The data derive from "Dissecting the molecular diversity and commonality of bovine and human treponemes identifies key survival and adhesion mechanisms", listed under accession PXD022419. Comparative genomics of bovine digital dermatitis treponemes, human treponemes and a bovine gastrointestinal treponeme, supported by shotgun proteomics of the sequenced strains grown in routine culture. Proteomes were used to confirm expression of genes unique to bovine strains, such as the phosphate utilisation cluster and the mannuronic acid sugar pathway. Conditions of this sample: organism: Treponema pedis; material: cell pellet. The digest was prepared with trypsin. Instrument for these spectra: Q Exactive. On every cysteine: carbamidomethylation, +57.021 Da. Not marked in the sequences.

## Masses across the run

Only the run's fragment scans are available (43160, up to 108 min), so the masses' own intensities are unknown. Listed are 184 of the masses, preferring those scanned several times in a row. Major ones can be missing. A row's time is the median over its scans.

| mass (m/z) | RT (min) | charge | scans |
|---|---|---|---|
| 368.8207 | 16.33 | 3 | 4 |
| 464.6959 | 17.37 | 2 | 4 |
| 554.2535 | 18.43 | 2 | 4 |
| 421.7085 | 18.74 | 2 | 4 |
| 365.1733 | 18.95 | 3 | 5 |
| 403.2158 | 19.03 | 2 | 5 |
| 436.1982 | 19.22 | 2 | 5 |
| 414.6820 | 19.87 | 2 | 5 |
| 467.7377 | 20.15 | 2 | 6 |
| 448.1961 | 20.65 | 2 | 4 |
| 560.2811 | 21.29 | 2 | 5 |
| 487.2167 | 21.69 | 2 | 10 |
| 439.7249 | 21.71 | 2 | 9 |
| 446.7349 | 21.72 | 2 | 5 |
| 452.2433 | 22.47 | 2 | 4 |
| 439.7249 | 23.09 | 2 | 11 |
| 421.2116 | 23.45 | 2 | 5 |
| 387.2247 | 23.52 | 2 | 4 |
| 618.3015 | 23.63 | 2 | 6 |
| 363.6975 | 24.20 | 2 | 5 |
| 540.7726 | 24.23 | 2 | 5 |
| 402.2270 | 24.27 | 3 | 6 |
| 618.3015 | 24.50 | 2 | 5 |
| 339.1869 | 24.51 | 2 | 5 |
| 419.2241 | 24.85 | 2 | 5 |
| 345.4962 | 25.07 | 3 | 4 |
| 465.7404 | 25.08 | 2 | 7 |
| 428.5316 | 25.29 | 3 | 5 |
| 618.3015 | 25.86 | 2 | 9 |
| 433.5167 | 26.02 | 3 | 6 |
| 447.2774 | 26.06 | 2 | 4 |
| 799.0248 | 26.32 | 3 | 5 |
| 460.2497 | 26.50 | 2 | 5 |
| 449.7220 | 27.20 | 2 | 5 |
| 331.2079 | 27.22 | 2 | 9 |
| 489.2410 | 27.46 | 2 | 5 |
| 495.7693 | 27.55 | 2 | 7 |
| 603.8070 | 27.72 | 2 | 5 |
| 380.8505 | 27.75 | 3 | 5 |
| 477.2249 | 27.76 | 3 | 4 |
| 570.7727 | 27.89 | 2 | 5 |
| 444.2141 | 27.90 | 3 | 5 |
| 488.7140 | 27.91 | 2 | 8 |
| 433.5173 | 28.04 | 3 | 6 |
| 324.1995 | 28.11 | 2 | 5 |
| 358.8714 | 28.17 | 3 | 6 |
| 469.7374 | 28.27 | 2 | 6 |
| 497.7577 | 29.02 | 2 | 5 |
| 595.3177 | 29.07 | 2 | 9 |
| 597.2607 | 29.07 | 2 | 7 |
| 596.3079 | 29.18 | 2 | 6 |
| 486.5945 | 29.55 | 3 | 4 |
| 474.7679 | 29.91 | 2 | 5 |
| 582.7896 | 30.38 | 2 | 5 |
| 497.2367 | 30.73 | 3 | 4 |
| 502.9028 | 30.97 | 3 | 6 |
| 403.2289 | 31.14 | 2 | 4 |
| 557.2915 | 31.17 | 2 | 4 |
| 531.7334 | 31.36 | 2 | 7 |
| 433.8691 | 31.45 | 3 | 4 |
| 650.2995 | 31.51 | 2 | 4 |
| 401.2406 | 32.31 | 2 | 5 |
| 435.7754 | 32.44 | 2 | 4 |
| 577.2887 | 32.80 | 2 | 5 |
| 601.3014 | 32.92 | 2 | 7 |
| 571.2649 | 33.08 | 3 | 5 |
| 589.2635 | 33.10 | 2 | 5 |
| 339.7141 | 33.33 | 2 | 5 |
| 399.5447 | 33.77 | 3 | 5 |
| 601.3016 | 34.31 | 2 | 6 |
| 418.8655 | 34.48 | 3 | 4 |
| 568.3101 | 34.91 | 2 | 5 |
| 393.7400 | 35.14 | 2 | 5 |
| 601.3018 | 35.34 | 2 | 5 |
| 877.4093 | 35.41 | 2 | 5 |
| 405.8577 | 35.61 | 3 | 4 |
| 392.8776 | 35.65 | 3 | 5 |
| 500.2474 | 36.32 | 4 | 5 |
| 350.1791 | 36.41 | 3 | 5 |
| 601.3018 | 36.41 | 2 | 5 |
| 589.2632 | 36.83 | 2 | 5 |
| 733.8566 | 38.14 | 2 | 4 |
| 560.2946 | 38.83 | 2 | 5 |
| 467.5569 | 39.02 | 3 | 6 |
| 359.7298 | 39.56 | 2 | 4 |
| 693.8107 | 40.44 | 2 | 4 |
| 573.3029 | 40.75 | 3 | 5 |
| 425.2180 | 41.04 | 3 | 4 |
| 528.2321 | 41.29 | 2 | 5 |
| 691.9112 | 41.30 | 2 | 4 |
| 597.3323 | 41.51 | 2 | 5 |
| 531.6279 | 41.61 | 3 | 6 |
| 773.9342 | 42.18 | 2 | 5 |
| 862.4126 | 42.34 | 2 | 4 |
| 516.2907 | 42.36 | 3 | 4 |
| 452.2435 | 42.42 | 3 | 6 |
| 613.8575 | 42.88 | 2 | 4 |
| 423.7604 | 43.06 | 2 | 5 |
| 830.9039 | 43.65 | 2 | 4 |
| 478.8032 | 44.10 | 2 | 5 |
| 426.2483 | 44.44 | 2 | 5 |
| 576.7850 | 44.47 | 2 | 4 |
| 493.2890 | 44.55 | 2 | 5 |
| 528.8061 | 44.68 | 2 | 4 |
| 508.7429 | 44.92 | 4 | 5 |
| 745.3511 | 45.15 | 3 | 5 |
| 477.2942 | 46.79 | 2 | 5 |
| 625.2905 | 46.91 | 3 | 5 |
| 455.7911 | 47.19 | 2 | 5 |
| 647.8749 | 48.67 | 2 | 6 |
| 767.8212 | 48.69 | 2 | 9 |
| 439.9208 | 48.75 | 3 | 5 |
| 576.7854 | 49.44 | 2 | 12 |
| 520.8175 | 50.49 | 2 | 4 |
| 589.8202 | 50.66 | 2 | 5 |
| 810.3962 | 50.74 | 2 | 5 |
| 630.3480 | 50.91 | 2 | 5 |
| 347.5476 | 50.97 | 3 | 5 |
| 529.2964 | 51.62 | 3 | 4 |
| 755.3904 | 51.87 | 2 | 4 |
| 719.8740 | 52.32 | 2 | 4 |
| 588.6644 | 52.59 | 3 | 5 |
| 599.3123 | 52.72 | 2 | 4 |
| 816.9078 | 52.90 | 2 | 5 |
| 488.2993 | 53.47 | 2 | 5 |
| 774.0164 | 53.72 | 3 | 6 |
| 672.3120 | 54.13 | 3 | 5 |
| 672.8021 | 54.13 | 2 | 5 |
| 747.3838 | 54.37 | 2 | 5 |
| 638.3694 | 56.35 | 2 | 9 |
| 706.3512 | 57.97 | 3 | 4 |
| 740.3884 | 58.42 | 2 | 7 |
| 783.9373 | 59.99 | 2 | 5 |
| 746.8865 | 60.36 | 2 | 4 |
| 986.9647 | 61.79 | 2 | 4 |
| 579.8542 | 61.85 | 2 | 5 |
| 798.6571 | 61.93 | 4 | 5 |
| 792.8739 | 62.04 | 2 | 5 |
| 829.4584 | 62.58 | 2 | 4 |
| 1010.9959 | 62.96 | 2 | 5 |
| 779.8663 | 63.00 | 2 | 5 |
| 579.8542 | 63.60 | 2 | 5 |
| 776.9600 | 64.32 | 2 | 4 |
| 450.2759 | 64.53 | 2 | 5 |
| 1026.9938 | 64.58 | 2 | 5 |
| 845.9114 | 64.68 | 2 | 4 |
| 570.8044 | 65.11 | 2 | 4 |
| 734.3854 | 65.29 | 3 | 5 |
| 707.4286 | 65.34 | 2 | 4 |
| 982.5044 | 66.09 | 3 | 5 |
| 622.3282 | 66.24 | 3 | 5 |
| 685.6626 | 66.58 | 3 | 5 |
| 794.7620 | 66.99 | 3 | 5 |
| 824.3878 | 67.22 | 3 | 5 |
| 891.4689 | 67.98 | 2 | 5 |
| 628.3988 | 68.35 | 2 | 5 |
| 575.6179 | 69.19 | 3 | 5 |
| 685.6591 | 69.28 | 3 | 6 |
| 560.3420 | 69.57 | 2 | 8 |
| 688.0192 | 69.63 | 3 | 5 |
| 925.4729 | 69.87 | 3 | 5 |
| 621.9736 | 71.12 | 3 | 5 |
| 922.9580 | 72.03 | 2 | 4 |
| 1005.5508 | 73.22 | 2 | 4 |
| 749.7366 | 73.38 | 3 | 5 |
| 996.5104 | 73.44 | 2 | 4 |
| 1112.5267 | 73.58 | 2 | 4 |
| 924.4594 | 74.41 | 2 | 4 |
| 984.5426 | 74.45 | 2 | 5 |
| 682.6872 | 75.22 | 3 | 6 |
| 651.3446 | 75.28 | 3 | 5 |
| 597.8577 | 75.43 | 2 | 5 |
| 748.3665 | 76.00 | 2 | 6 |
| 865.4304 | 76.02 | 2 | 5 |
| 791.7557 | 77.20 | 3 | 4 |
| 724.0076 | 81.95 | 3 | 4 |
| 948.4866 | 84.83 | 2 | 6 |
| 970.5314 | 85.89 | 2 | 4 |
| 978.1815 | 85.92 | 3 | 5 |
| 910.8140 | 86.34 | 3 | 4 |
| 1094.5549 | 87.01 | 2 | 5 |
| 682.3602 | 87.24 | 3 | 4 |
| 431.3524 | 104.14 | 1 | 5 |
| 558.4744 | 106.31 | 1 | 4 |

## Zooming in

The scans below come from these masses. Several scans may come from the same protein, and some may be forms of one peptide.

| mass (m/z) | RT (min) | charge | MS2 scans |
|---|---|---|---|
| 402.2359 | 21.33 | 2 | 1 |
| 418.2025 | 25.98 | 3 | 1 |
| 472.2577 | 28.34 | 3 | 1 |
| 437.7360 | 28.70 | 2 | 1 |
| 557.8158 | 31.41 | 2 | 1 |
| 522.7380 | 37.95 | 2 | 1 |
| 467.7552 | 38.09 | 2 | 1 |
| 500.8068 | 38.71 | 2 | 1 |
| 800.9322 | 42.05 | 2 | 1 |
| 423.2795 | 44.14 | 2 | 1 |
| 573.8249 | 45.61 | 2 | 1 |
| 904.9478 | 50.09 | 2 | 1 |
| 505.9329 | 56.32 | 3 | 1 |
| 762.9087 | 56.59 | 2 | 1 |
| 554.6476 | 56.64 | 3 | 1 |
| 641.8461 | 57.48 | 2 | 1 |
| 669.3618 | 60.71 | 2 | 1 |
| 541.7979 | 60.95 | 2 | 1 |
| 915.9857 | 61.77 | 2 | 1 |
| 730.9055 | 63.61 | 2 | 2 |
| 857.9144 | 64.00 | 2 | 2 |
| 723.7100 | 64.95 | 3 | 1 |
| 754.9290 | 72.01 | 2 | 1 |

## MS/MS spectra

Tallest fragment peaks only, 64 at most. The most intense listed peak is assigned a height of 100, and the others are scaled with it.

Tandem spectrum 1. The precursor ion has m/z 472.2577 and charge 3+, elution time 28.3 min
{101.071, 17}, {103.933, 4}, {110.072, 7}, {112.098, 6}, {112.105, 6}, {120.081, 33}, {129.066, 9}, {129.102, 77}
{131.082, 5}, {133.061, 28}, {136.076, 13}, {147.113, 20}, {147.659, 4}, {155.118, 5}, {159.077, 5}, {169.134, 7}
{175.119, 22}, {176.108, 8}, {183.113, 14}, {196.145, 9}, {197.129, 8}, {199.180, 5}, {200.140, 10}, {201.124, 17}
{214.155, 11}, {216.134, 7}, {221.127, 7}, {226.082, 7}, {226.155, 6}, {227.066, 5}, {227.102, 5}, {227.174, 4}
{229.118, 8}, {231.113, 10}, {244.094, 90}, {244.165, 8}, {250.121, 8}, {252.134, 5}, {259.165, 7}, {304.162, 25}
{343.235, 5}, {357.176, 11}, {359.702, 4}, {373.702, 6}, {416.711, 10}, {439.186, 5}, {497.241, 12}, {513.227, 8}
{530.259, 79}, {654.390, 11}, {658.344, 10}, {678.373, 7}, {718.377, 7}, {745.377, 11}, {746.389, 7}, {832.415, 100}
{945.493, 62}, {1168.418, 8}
Putative IDs: {"IDQILSSKPEER": 0.99}
Protein: Chromosome partition protein Smc (smc, S5ZNC9, Treponema pedis)
Peak annotations: 101.071 = imm Q, 175.119 = y1, 201.124 = a2, 229.118 = b2, 304.162 = y2, 357.176 = b3, 416.711 = y7^2, 513.227 = y4-17, 530.259 = y4, 658.344 = y5, 745.377 = y6, 832.415 = y7, 945.493 = y8

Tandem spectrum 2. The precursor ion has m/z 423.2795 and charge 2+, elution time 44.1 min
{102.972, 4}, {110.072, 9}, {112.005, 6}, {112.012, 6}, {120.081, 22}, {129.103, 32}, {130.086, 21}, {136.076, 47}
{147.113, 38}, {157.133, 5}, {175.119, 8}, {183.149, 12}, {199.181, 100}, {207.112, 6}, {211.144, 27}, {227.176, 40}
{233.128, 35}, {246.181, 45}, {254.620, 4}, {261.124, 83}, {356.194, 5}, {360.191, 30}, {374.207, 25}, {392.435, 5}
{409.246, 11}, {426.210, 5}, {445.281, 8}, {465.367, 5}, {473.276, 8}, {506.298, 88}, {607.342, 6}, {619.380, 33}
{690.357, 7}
Putative IDs: {"IILPYVK": 0.99}
Protein: Signal recognition particle-docking protein sY (sY, S6A4H6, Treponema pedis)
Peak annotations: 129.103 = y1-18, 130.086 = y1-17, 136.076 = imm Y, 147.113 = y1, 183.149 = internal-LP-28, 199.181 = a2, 211.144 = internal-LP, 227.176 = b2, 233.128 = internal-PY-28, 246.181 = y2, 261.124 = internal-PY, 360.191 = internal-PYV, 374.207 = internal-LPY, 409.246 = y3, 473.276 = internal-LPYV, 506.298 = y4, 619.380 = y5

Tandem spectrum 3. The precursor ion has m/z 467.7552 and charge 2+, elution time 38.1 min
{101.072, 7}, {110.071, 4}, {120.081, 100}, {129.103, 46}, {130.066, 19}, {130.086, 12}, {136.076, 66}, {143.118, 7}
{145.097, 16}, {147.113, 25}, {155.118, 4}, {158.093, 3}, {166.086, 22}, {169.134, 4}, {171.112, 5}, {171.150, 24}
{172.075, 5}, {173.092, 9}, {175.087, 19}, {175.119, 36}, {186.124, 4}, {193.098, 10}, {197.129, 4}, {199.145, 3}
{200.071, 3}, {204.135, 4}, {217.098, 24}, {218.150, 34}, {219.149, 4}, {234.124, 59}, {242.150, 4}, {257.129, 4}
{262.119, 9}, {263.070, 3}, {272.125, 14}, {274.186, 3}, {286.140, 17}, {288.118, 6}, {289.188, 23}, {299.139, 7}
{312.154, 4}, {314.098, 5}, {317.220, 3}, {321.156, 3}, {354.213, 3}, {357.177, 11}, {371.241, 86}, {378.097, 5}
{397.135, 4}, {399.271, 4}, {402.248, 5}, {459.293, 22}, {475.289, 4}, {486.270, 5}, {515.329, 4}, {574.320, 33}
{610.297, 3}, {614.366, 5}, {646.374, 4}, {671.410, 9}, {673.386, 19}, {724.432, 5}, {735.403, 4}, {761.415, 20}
Putative IDs: {"NFVDGLAAK": 0.99}
Protein: Chromosome partition protein Smc (smc, S5ZNC9, Treponema pedis)
Peak annotations: 120.081 = imm F, 129.103 = y1-18, 130.086 = y1-17, 147.113 = y1, 218.150 = y2, 234.124 = a2, 242.150 = internal-GLA, 262.119 = b2, 272.125 = internal-VDG, 286.140 = internal-DGL, 289.188 = y3, 357.177 = internal-DGLA, 459.293 = y5, 574.320 = y6, 673.386 = y7

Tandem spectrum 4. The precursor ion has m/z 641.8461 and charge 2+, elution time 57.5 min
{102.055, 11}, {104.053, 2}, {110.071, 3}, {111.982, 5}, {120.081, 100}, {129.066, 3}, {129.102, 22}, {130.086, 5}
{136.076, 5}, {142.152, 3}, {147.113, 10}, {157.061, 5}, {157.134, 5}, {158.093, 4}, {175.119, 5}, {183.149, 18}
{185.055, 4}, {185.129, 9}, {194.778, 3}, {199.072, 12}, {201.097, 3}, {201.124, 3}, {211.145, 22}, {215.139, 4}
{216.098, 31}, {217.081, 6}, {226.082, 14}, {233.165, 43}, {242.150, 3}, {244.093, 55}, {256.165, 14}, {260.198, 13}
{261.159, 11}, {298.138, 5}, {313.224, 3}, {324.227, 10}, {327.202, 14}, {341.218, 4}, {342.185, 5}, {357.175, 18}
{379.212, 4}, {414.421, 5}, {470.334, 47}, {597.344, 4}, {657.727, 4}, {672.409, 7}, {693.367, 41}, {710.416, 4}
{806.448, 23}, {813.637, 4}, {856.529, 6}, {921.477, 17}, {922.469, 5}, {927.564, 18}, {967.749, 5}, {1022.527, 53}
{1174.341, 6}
Putative IDs: {"FLTDLSVQFGR": 0.99}
Protein: Transporter (TPE_2356, S5ZWP9, Treponema pedis)
Peak annotations: 120.081 = imm F, 158.093 = y1-17, 175.119 = y1, 233.165 = a2, 261.159 = b2, 379.212 = y3, 693.367 = y6, 806.448 = y7, 921.477 = y8, 1022.527 = y9
Likely co-fragmented peptide: NEIAALAMPIIK (2+), giving 147.113 = y1, 244.093 = b2, 260.198 = y2, 357.175 = b3, 470.334 = y4, 672.409 = y6, 856.529 = y8, 927.564 = y9

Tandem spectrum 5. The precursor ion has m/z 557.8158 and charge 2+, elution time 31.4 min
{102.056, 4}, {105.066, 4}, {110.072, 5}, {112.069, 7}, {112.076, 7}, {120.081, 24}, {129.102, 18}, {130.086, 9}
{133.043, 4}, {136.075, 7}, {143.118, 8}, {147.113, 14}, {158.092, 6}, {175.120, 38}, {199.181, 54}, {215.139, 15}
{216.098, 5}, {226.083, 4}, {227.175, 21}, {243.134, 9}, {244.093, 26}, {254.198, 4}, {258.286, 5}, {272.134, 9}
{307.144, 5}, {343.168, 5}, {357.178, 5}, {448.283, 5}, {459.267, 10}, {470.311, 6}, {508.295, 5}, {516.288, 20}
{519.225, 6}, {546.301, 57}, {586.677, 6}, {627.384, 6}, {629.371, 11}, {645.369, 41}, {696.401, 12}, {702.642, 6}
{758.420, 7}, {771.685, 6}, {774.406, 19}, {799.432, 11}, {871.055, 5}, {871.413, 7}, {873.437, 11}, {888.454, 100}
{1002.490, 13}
Putative IDs: {"IINEVSGINR": 0.99}
Protein: GMP synthase [glutamine-hydrolyzing] (guaA, A0AAE6M8Q4, Treponema phagedenis)
Peak annotations: 102.056 = imm E, 158.092 = y1-17, 175.120 = y1, 199.181 = a2, 216.098 = internal-NE-28, 226.083 = internal-NE-18, 227.175 = b2, 244.093 = internal-NE, 272.134 = y2-17, 357.178 = internal-INE, 459.267 = y4, 546.301 = y5, 645.369 = y6, 774.406 = y7, 888.454 = y8
Likely co-fragmented peptide: IEDELGVNAR (2+), giving 243.134 = b2, 516.288 = y5, 629.371 = y6, 758.420 = y7, 873.437 = y8, 1002.490 = y9

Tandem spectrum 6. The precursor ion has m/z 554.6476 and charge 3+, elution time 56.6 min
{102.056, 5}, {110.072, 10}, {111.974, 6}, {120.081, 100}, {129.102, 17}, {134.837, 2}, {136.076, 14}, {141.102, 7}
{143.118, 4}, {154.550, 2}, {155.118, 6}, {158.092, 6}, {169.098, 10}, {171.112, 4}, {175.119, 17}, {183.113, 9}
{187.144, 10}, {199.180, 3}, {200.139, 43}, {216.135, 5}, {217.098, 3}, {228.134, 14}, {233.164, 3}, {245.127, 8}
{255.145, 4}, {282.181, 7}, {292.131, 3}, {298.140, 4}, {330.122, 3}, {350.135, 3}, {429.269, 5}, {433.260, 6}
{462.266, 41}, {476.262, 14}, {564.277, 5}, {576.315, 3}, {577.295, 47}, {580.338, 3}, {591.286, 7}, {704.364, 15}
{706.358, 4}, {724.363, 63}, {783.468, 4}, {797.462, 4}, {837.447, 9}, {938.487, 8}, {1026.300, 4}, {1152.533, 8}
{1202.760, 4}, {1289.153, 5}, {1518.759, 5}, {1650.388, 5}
Putative IDs: {"NISKPALTLFDSLSR": 0.99}
Protein: Transporter (TPE_2356, S5ZWP9, Treponema pedis)
Peak annotations: 120.081 = imm F, 141.102 = internal-PA-28, 158.092 = y1-17, 169.098 = internal-PA, 175.119 = y1, 200.139 = a2, 216.135 = internal-SK, 228.134 = b2, 245.127 = y2-17, 282.181 = internal-PAL, 298.140 = b3-17, 350.135 = internal-FDS, 462.266 = y4, 577.295 = y5, 706.358 = y6-18, 724.363 = y6, 837.447 = y7, 938.487 = y8

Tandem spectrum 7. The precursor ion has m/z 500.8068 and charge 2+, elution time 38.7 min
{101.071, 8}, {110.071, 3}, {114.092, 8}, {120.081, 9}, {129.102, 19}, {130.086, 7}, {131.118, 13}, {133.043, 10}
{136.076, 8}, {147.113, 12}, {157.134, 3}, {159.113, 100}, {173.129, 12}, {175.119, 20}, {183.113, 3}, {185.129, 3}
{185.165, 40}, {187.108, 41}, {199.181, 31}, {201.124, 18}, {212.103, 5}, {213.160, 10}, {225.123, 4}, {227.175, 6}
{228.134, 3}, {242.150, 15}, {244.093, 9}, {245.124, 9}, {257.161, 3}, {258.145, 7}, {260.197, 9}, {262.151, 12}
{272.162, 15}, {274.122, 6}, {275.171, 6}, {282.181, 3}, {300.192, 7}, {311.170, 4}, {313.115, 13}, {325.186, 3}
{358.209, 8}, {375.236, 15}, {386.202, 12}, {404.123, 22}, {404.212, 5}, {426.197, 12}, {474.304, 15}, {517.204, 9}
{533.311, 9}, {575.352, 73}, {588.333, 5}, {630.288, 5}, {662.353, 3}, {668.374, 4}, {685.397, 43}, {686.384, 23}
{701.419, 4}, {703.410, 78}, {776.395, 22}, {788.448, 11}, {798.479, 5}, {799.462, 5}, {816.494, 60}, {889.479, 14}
Putative IDs: {"VLSLAIEQK": 0.90}
Protein: Chromosome partition protein Smc (smc, S5ZNC9, Treponema pedis)
Peak annotations: 101.071 = imm Q, 129.102 = y1-18, 130.086 = y1-17, 147.113 = y1, 185.165 = a2, 213.160 = b2, 257.161 = y2-18, 258.145 = y2-17, 275.171 = y2, 282.181 = b3-18, 300.192 = b3, 386.202 = y3-18, 404.212 = y3, 588.333 = y5, 701.419 = y6, 788.448 = y7
Likely co-fragmented peptide: SVIQTVISR (2+), giving 175.119 = y1, 187.108 = b2, 262.151 = y2, 375.236 = y3, 474.304 = y4, 575.352 = y5, 703.410 = y6, 816.494 = y7

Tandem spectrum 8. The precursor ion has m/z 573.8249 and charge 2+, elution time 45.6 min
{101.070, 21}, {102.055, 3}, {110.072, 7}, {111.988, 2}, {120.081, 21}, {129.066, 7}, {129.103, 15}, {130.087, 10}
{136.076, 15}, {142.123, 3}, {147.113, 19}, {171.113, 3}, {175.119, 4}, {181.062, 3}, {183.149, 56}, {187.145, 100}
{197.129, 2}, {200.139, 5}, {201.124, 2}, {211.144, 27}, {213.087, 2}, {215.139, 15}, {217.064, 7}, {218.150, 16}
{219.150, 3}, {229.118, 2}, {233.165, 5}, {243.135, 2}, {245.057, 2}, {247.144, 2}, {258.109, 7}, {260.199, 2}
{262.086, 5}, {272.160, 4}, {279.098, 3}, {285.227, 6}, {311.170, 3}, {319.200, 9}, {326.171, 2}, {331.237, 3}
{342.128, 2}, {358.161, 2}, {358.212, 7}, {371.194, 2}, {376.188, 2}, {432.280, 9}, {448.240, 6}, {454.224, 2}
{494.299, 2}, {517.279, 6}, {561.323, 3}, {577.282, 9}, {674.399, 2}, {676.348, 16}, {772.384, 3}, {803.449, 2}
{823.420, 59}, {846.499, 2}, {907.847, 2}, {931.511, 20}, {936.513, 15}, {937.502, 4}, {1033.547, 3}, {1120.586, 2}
Putative IDs: {"IPIFVEETAK": 0.99}
Protein: Transporter (TPE_2356, S5ZWP9, Treponema pedis)
Peak annotations: 102.055 = imm E, 120.081 = imm F, 129.103 = y1-18, 130.087 = y1-17, 147.113 = y1, 183.149 = a2, 200.139 = y2-18, 201.124 = y2-17, 211.144 = b2, 218.150 = y2, 219.150 = internal-FV-28, 229.118 = internal-VE, 247.144 = internal-FV, 319.200 = y3, 358.161 = internal-VEE, 358.212 = internal-PIF, 376.188 = internal-FVE, 448.240 = y4, 517.279 = y9^2, 577.282 = y5, 676.348 = y6, 823.420 = y7, 936.513 = y8, 1033.547 = y9
Likely co-fragmented peptide: TLGAEIETLAK (2+), giving 215.139 = b2, 272.160 = b3, 432.280 = y4, 561.323 = y5, 803.449 = y7, 931.511 = y9

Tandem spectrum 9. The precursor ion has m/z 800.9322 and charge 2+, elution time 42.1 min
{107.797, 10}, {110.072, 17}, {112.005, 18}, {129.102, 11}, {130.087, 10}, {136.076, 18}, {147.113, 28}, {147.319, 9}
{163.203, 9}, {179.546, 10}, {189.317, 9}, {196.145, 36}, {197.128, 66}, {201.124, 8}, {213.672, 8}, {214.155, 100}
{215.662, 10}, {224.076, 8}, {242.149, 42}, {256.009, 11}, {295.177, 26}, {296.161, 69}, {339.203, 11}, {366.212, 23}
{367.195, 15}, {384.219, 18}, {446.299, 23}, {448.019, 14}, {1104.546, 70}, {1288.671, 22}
Putative IDs: {"QIAALTAENNELSVK": 0.90}
Protein: Chromosome partition protein Smc (smc, S5ZNC9, Treponema pedis)
Peak annotations: 129.102 = y1-18, 130.087 = y1-17, 147.113 = y1, 201.124 = internal-LS, 214.155 = a2, 242.149 = b2, 295.177 = b3-18, 296.161 = b3-17, 366.212 = b4-18, 367.195 = b4-17, 384.219 = b4, 446.299 = y4, 1104.546 = y10, 1288.671 = y12

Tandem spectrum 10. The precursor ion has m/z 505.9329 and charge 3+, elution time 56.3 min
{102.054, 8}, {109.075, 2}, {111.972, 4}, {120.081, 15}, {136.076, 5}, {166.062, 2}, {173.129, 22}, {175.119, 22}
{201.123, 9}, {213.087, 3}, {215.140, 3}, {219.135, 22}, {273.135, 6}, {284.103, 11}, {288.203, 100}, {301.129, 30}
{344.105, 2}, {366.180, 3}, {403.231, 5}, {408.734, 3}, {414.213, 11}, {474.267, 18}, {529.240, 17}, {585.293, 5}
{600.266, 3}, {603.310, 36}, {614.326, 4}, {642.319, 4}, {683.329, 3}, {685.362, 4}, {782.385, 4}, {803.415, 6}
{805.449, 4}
Putative IDs: {"YHLDLASLEADIR": 0.99}
Protein: Chromosome partition protein Smc (smc, S5ZNC9, Treponema pedis)
Peak annotations: 102.054 = imm E, 136.076 = imm Y, 173.129 = internal-SL-28, 175.119 = y1, 201.123 = internal-SL, 273.135 = a2, 288.203 = y2, 301.129 = b2, 366.180 = internal-HLD, 403.231 = y3, 414.213 = b3, 474.267 = y4, 529.240 = b4, 585.293 = y5-18, 603.310 = y5, 614.326 = a5, 642.319 = b5, 782.385 = b7-18

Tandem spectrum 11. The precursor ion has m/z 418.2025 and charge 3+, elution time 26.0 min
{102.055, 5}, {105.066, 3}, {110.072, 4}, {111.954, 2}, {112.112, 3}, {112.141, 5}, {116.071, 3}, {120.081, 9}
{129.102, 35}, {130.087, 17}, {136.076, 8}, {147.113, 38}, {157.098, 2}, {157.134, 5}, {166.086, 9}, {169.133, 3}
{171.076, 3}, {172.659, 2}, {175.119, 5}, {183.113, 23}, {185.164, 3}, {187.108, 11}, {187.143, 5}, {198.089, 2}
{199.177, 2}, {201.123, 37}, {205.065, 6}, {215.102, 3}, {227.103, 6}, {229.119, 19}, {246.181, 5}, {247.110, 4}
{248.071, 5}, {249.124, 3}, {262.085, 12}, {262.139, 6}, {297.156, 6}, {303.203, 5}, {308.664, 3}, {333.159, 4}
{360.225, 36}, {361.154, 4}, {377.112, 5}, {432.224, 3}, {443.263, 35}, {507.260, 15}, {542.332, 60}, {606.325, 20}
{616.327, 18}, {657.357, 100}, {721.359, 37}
Putative IDs: {"SCEFIPEKDK": 0.60}
Protein: Signal recognition particle-docking protein sY (sY, S6A4H6, Treponema pedis), if the peptide is right
Peak annotations: 102.055 = imm E, 120.081 = imm F, 129.102 = y1-18, 130.087 = y1-17, 147.113 = y1, 187.108 = y3-17^2, 248.071 = b2, 262.139 = y2, 308.664 = y5^2, 377.112 = b3, 616.327 = y5

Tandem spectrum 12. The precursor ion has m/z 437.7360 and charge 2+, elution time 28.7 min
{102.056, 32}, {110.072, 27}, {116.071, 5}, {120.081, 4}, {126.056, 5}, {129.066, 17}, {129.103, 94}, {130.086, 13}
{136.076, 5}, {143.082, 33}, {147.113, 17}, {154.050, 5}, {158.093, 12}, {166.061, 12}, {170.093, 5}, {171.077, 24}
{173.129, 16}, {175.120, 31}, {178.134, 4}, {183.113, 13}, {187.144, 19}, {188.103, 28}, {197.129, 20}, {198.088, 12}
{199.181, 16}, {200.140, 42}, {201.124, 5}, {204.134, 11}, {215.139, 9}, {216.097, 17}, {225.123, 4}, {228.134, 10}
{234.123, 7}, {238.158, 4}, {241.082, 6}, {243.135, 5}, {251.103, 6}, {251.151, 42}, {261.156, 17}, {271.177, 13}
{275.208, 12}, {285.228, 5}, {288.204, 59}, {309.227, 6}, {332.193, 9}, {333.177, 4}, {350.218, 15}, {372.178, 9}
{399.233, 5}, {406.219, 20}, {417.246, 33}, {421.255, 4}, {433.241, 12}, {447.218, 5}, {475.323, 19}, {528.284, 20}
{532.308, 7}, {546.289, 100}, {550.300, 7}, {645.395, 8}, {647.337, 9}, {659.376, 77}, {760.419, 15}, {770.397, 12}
Putative IDs: {"NTLEELR": 0.99}
Protein: Chromosome partition protein Smc (smc, S5ZNC9, Treponema pedis)
Peak annotations: 102.056 = imm E, 158.093 = y1-17, 175.120 = y1, 188.103 = a2, 198.088 = b2-18, 216.097 = b2, 271.177 = y2-17, 288.204 = y2, 372.178 = internal-LEE, 399.233 = y3-18, 417.246 = y3, 528.284 = y4-18, 546.289 = y4, 659.376 = y5, 760.419 = y6
Likely co-fragmented peptide: NLIVTAGGK (2+), giving 147.113 = y1, 204.134 = y2, 228.134 = b2, 261.156 = y3, 332.193 = y4, 433.241 = y5, 532.308 = y6, 645.395 = y7

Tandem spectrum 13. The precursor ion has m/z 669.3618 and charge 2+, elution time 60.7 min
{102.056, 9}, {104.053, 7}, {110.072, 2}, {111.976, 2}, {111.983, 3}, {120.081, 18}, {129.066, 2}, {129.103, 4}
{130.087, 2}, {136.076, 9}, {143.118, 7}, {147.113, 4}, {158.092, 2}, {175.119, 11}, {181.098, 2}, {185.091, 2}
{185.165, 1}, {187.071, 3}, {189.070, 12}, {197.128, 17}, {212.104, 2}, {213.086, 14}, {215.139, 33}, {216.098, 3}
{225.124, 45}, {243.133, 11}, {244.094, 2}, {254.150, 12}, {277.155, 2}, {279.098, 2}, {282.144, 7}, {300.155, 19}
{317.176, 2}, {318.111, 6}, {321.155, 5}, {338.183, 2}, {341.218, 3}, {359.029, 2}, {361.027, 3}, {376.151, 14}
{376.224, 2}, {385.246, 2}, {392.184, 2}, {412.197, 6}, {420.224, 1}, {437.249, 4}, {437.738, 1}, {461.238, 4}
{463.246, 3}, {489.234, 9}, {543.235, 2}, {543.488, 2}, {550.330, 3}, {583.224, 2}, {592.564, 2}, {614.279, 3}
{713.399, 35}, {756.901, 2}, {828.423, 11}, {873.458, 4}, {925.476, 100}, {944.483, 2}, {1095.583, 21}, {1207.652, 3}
Putative IDs: {"ELGLPDYLVYR": 0.99}
Protein: GMP synthase [glutamine-hydrolyzing] (guaA, A0AAE6M8Q4, Treponema phagedenis)
Peak annotations: 102.056 = a1, 136.076 = imm Y, 158.092 = y1-17, 175.119 = y1, 185.091 = internal-PD-28, 213.086 = internal-PD, 215.139 = a2, 225.124 = b2-18, 243.133 = b2, 277.155 = internal-YL, 279.098 = internal-DY, 282.144 = b3-18, 300.155 = b3, 321.155 = y2-17, 338.183 = y2, 376.151 = internal-PDY, 376.224 = internal-YLV, 392.184 = internal-DYL, 420.224 = y3-17, 437.249 = y3, 463.246 = y7^2, 489.234 = internal-LPDY, 550.330 = y4, 713.399 = y5, 828.423 = y6, 925.476 = y7, 1095.583 = y9

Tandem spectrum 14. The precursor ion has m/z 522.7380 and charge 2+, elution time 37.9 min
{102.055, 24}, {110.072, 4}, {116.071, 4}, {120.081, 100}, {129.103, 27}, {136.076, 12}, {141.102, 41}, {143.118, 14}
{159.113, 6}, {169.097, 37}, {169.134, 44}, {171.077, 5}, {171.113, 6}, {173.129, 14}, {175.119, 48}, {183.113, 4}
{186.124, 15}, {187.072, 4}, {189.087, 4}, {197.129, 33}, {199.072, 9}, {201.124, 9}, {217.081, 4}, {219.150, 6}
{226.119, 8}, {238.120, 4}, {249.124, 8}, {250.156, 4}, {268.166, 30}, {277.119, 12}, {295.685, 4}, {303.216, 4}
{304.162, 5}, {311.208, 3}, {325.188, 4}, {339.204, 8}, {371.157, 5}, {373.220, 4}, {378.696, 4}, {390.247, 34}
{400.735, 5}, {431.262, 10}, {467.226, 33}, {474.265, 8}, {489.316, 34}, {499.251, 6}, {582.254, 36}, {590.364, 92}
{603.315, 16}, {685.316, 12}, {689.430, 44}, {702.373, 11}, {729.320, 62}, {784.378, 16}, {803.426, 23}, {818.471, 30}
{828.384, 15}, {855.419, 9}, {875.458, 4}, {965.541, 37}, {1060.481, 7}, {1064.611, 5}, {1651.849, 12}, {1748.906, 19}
Putative IDs: {"ESVFDYER": 0.99}
Protein: Chromosome partition protein Smc (smc, S5ZNC9, Treponema pedis)
Peak annotations: 102.055 = a1, 120.081 = imm F, 136.076 = imm Y, 175.119 = y1, 189.087 = a2, 199.072 = b2-18, 217.081 = b2, 304.162 = y2, 467.226 = y3, 582.254 = y4, 729.320 = y5, 828.384 = y6

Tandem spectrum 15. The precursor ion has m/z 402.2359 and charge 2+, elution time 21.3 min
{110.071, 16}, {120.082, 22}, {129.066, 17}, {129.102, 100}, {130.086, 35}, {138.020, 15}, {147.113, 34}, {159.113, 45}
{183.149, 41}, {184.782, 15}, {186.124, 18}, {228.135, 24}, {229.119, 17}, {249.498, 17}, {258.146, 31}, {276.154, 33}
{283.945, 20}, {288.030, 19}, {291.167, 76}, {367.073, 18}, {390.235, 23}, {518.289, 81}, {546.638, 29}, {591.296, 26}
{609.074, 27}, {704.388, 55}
Putative IDs: not identified

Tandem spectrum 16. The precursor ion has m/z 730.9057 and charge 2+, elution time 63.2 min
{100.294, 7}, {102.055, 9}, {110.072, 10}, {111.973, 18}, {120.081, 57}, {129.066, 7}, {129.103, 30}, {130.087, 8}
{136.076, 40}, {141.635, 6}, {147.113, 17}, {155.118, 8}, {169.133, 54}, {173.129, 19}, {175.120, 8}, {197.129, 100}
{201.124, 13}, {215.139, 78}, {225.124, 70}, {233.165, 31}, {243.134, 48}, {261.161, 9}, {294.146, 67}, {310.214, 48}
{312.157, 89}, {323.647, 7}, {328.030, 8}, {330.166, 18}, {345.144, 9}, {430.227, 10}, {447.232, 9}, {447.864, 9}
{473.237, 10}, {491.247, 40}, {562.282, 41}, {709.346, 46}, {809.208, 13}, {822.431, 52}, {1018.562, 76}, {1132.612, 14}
Putative IDs: {"ELSLPVLFAGTGEK": 0.99}
Protein: Signal recognition particle-docking protein sY (sY, S6A4H6, Treponema pedis)
Peak annotations: 102.055 = a1, 120.081 = imm F, 129.066 = internal-AG, 129.103 = y1-18, 130.087 = y1-17, 147.113 = y1, 169.133 = internal-PV-28, 173.129 = internal-LS-28, 197.129 = internal-PV, 201.124 = internal-LS, 215.139 = a2, 225.124 = b2-18, 233.165 = internal-LF-28, 243.134 = b2, 261.161 = internal-LF, 310.214 = internal-LPV, 312.157 = b3-18, 330.166 = b3, 473.237 = y5-18, 491.247 = y5, 562.282 = y6, 709.346 = y7, 822.431 = y8, 1018.562 = y10

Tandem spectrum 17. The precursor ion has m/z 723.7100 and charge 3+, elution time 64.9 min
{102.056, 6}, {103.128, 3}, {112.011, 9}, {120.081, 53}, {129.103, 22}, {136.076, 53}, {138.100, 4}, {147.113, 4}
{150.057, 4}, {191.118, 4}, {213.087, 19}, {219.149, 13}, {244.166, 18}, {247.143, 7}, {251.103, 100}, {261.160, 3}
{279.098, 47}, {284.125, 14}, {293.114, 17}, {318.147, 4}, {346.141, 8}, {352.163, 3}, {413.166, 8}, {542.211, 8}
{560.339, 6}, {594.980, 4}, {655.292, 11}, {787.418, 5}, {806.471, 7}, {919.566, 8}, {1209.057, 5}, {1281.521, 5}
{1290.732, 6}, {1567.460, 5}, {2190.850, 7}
Putative IDs: {"DYVFAPDAEEILFVSTKPK": 0.90}
Protein: DNA topoisomerase IV subunit A (TPE_1144, S6A8D5, Treponema pedis)
Peak annotations: 102.056 = imm E, 120.081 = imm F, 129.103 = y1-18, 136.076 = imm Y, 147.113 = y1, 213.087 = internal-PD, 219.149 = internal-VF-28, 244.166 = y2, 247.143 = internal-VF, 251.103 = a2, 261.160 = internal-LF, 279.098 = b2, 284.125 = internal-APD, 413.166 = internal-PDAE, 542.211 = internal-PDAEE, 560.339 = y5, 655.292 = internal-PDAEEI, 787.418 = y14^2, 806.471 = y7, 919.566 = y8, 1290.732 = y11

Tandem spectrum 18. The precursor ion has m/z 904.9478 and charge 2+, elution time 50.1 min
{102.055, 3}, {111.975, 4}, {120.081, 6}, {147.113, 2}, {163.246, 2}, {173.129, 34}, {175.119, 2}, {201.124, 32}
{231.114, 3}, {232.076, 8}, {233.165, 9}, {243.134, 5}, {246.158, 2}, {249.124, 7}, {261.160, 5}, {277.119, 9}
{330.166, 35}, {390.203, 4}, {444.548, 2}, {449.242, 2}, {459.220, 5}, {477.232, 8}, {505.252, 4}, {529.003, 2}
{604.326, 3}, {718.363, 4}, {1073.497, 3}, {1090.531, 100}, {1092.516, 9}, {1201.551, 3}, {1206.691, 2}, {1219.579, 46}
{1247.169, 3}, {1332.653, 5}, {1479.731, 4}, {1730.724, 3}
Putative IDs: {"SLEFIEPSSTNVVCAR": 0.99}
Protein: Galactokinase (TPE_1674, S6A474, Treponema pedis)
Peak annotations: 102.055 = imm E, 120.081 = imm F, 173.129 = a2, 175.119 = y1, 201.124 = b2, 232.076 = internal-CA, 233.165 = internal-FI-28, 243.134 = internal-LE, 246.158 = y2, 249.124 = internal-EF-28, 261.160 = internal-FI, 277.119 = internal-EF, 330.166 = b3, 390.203 = internal-LEF, 449.242 = a4, 459.220 = b4-18, 477.232 = b4, 505.252 = y4, 604.326 = y5, 718.363 = y6, 1073.497 = b10-18, 1090.531 = y10, 1201.551 = y11-18, 1219.579 = y11, 1332.653 = y12, 1479.731 = y13

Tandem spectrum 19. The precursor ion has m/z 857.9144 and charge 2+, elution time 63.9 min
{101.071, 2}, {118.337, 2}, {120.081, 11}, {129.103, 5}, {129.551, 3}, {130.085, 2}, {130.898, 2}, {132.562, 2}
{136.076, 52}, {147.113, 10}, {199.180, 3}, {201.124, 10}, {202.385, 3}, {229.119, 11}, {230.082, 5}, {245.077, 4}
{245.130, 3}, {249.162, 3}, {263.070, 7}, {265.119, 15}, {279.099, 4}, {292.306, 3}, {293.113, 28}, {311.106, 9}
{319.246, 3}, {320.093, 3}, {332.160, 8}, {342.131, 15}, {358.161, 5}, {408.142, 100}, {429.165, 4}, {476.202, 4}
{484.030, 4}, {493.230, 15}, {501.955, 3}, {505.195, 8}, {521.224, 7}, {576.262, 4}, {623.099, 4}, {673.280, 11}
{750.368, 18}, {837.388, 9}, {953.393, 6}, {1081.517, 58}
Putative IDs: {"YEDLIPFSPEDYVK": 0.99}
Protein: Signal recognition particle-docking protein sY (sY, S6A4H6, Treponema pedis)
Peak annotations: 120.081 = imm F, 129.103 = y1-18, 130.085 = y1-17, 136.076 = imm Y, 147.113 = y1, 201.124 = internal-DL-28, 229.119 = internal-DL, 245.077 = internal-ED, 245.130 = internal-PF, 265.119 = a2, 279.099 = internal-DY, 293.113 = b2, 332.160 = internal-PFS, 342.131 = internal-PED, 358.161 = internal-EDL, 408.142 = b3, 429.165 = internal-SPED, 493.230 = a4, 505.195 = internal-PEDY, 521.224 = b4, 673.280 = internal-PFSPED, 750.368 = y6, 837.388 = y7, 1081.517 = y9

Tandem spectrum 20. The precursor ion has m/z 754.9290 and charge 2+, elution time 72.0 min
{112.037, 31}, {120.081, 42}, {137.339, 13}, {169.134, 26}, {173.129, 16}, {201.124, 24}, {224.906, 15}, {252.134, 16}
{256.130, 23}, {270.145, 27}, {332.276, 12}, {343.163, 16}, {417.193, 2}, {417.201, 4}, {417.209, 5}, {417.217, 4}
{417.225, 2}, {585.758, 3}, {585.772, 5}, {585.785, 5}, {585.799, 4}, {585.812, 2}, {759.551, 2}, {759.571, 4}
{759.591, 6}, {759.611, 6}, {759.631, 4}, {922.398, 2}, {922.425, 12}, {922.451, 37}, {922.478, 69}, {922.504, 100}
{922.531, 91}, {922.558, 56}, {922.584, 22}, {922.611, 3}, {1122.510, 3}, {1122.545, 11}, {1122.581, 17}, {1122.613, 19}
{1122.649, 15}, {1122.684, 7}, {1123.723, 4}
Putative IDs: {"ISSVSLPVFSIFGR": 0.60}
Protein: Transporter (TPE_2356, S5ZWP9, Treponema pedis), if the peptide is right
Peak annotations: 120.081 = imm F, 173.129 = a2, 201.124 = b2, 270.145 = b3-18, 922.504 = y8, 1122.613 = y10

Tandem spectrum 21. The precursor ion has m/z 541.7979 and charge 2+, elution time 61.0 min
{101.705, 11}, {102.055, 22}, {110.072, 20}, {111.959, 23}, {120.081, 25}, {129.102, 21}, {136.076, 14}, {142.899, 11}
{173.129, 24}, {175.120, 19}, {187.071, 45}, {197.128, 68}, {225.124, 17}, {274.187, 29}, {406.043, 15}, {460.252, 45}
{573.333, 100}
Putative IDs: {"(pyro)-QIEGVLGEVR": 0.99}
Protein: Chromosome partition protein Smc (smc, S5ZNC9, Treponema pedis)
Peak annotations: 102.055 = imm E, 175.120 = y1, 187.071 = internal-EG, 197.128 = a2, 225.124 = b2, 274.187 = y2, 460.252 = y4, 573.333 = y5

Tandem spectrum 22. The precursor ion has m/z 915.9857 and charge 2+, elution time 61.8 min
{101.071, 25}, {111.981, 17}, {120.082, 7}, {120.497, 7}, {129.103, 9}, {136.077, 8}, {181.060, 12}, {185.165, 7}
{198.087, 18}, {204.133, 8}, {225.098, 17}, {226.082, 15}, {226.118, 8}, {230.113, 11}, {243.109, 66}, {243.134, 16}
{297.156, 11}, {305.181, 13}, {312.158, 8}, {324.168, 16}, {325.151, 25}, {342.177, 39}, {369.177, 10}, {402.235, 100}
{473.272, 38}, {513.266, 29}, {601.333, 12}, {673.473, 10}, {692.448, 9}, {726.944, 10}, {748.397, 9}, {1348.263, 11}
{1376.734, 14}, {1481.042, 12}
Putative IDs: {"QNVLESGIEIFAQPTGK": 0.90}
Protein: Chromosome partition protein Smc (smc, S5ZNC9, Treponema pedis)
Peak annotations: 101.071 = a1, 120.082 = imm F, 129.103 = y1-18, 204.133 = y2, 225.098 = b2-18, 226.082 = b2-17, 226.118 = internal-QP, 243.109 = b2, 243.134 = internal-LE, 297.156 = internal-AQP, 305.181 = y3, 324.168 = b3-18, 325.151 = b3-17, 342.177 = b3, 402.235 = y4, 513.266 = y5-17, 601.333 = y6, 748.397 = y7

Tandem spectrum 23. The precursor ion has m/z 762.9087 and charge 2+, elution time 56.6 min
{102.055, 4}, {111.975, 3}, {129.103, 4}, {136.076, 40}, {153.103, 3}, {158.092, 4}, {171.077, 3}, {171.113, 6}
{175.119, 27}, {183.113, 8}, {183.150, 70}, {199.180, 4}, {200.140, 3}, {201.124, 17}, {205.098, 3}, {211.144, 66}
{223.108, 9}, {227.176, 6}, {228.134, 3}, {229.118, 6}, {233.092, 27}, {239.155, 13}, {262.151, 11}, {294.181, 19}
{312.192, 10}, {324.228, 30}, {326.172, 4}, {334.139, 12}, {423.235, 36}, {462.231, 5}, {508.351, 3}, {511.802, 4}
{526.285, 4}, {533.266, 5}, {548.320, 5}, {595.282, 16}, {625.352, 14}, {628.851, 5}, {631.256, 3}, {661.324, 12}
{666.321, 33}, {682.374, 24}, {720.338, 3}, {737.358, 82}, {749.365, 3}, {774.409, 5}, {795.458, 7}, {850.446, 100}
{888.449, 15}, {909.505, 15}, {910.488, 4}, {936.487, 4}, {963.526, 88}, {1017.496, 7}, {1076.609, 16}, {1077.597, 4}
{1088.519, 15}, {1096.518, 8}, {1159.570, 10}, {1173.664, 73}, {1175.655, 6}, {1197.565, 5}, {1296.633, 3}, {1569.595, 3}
Putative IDs: {"YSTPIILAAGDTFR": 0.99}
Protein: Signal recognition particle-docking protein sY (sY, S6A4H6, Treponema pedis)
Peak annotations: 136.076 = imm Y, 158.092 = y1-17, 175.119 = y1, 183.150 = internal-PI-28, 199.180 = internal-II-28, 211.144 = internal-PI, 223.108 = a2, 227.176 = internal-II, 233.092 = b2-18, 294.181 = internal-TPI-18, 312.192 = internal-TPI, 324.228 = internal-PII, 334.139 = b3-18, 423.235 = y3, 508.351 = internal-PIILA, 595.282 = y5, 628.851 = y12-18^2, 666.321 = y6, 720.338 = y7-17, 737.358 = y7, 850.446 = y8, 963.526 = y9, 1076.609 = y10, 1173.664 = y11

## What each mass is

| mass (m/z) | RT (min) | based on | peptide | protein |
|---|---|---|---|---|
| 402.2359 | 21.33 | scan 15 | unknown | - |
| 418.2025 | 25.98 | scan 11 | SCEFIPEKDK (uncertain) | Signal recognition particle-docking protein sY (S6A4H6), if the peptide is right |
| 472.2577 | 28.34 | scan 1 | IDQILSSKPEER | smc |
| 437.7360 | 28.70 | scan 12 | NTLEELR | smc |
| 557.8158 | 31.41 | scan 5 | IINEVSGINR | guaA |
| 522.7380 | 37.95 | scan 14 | ESVFDYER | smc |
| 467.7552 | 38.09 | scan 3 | NFVDGLAAK | smc |
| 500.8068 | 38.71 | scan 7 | VLSLAIEQK | smc |
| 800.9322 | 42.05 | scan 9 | QIAALTAENNELSVK | smc |
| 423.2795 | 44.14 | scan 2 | IILPYVK | Signal recognition particle-docking protein sY (S6A4H6) |
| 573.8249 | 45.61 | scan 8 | IPIFVEETAK | Transporter (S5ZWP9) |
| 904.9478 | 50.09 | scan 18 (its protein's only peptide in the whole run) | SLEFIEPSSTNVVCAR | Galactokinase (S6A474) (rests on one peptide) |
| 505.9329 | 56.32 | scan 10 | YHLDLASLEADIR | smc |
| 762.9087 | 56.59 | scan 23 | YSTPIILAAGDTFR | Signal recognition particle-docking protein sY (S6A4H6) |
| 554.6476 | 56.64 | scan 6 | NISKPALTLFDSLSR | Transporter (S5ZWP9) |
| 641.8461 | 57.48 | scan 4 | FLTDLSVQFGR | Transporter (S5ZWP9) |
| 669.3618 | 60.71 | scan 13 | ELGLPDYLVYR | guaA |
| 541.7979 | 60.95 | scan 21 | (pyro)-QIEGVLGEVR | smc |
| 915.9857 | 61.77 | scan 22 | QNVLESGIEIFAQPTGK | smc |
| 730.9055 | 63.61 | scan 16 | ELSLPVLFAGTGEK | Signal recognition particle-docking protein sY (S6A4H6) |
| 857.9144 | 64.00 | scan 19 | YEDLIPFSPEDYVK | Signal recognition particle-docking protein sY (S6A4H6) |
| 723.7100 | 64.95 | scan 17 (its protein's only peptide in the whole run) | DYVFAPDAEEILFVSTKPK | DNA topoisomerase IV subunit A (S6A8D5) (rests on one peptide) |
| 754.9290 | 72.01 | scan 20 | ISSVSLPVFSIFGR (uncertain) | Transporter (S5ZWP9), if the peptide is right |

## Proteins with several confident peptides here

- Scans 1, 3, 7, 9, 10, 12, 14, 21 and 22: 9 peptides of Chromosome partition protein Smc (smc, S5ZNC9, Treponema pedis). These scans cover residues 146-157, 190-199, 220-227, 236-244, 290-298, 535-549, 555-561, 672-684 and 811-827 of its 981 residues.
- Scans 2, 16, 19 and 23: 4 peptides of Signal recognition particle-docking protein sY (sY, S6A4H6, Treponema pedis). These scans cover residues 72-78, 117-130 and 260-287 of its 293 residues. Scan 11 may belong here too.
- Scans 4, 6 and 8: 3 peptides of Transporter (TPE_2356, S5ZWP9, Treponema pedis). These scans cover residues 46-56, 114-123 and 170-184 of its 420 residues. Scan 20 may belong here too.
- Scans 5 and 13: 2 peptides of GMP synthase [glutamine-hydrolyzing] (guaA, A0AAE6M8Q4, Treponema phagedenis). These scans cover residues 376-386 and 486-495 of its 511 residues.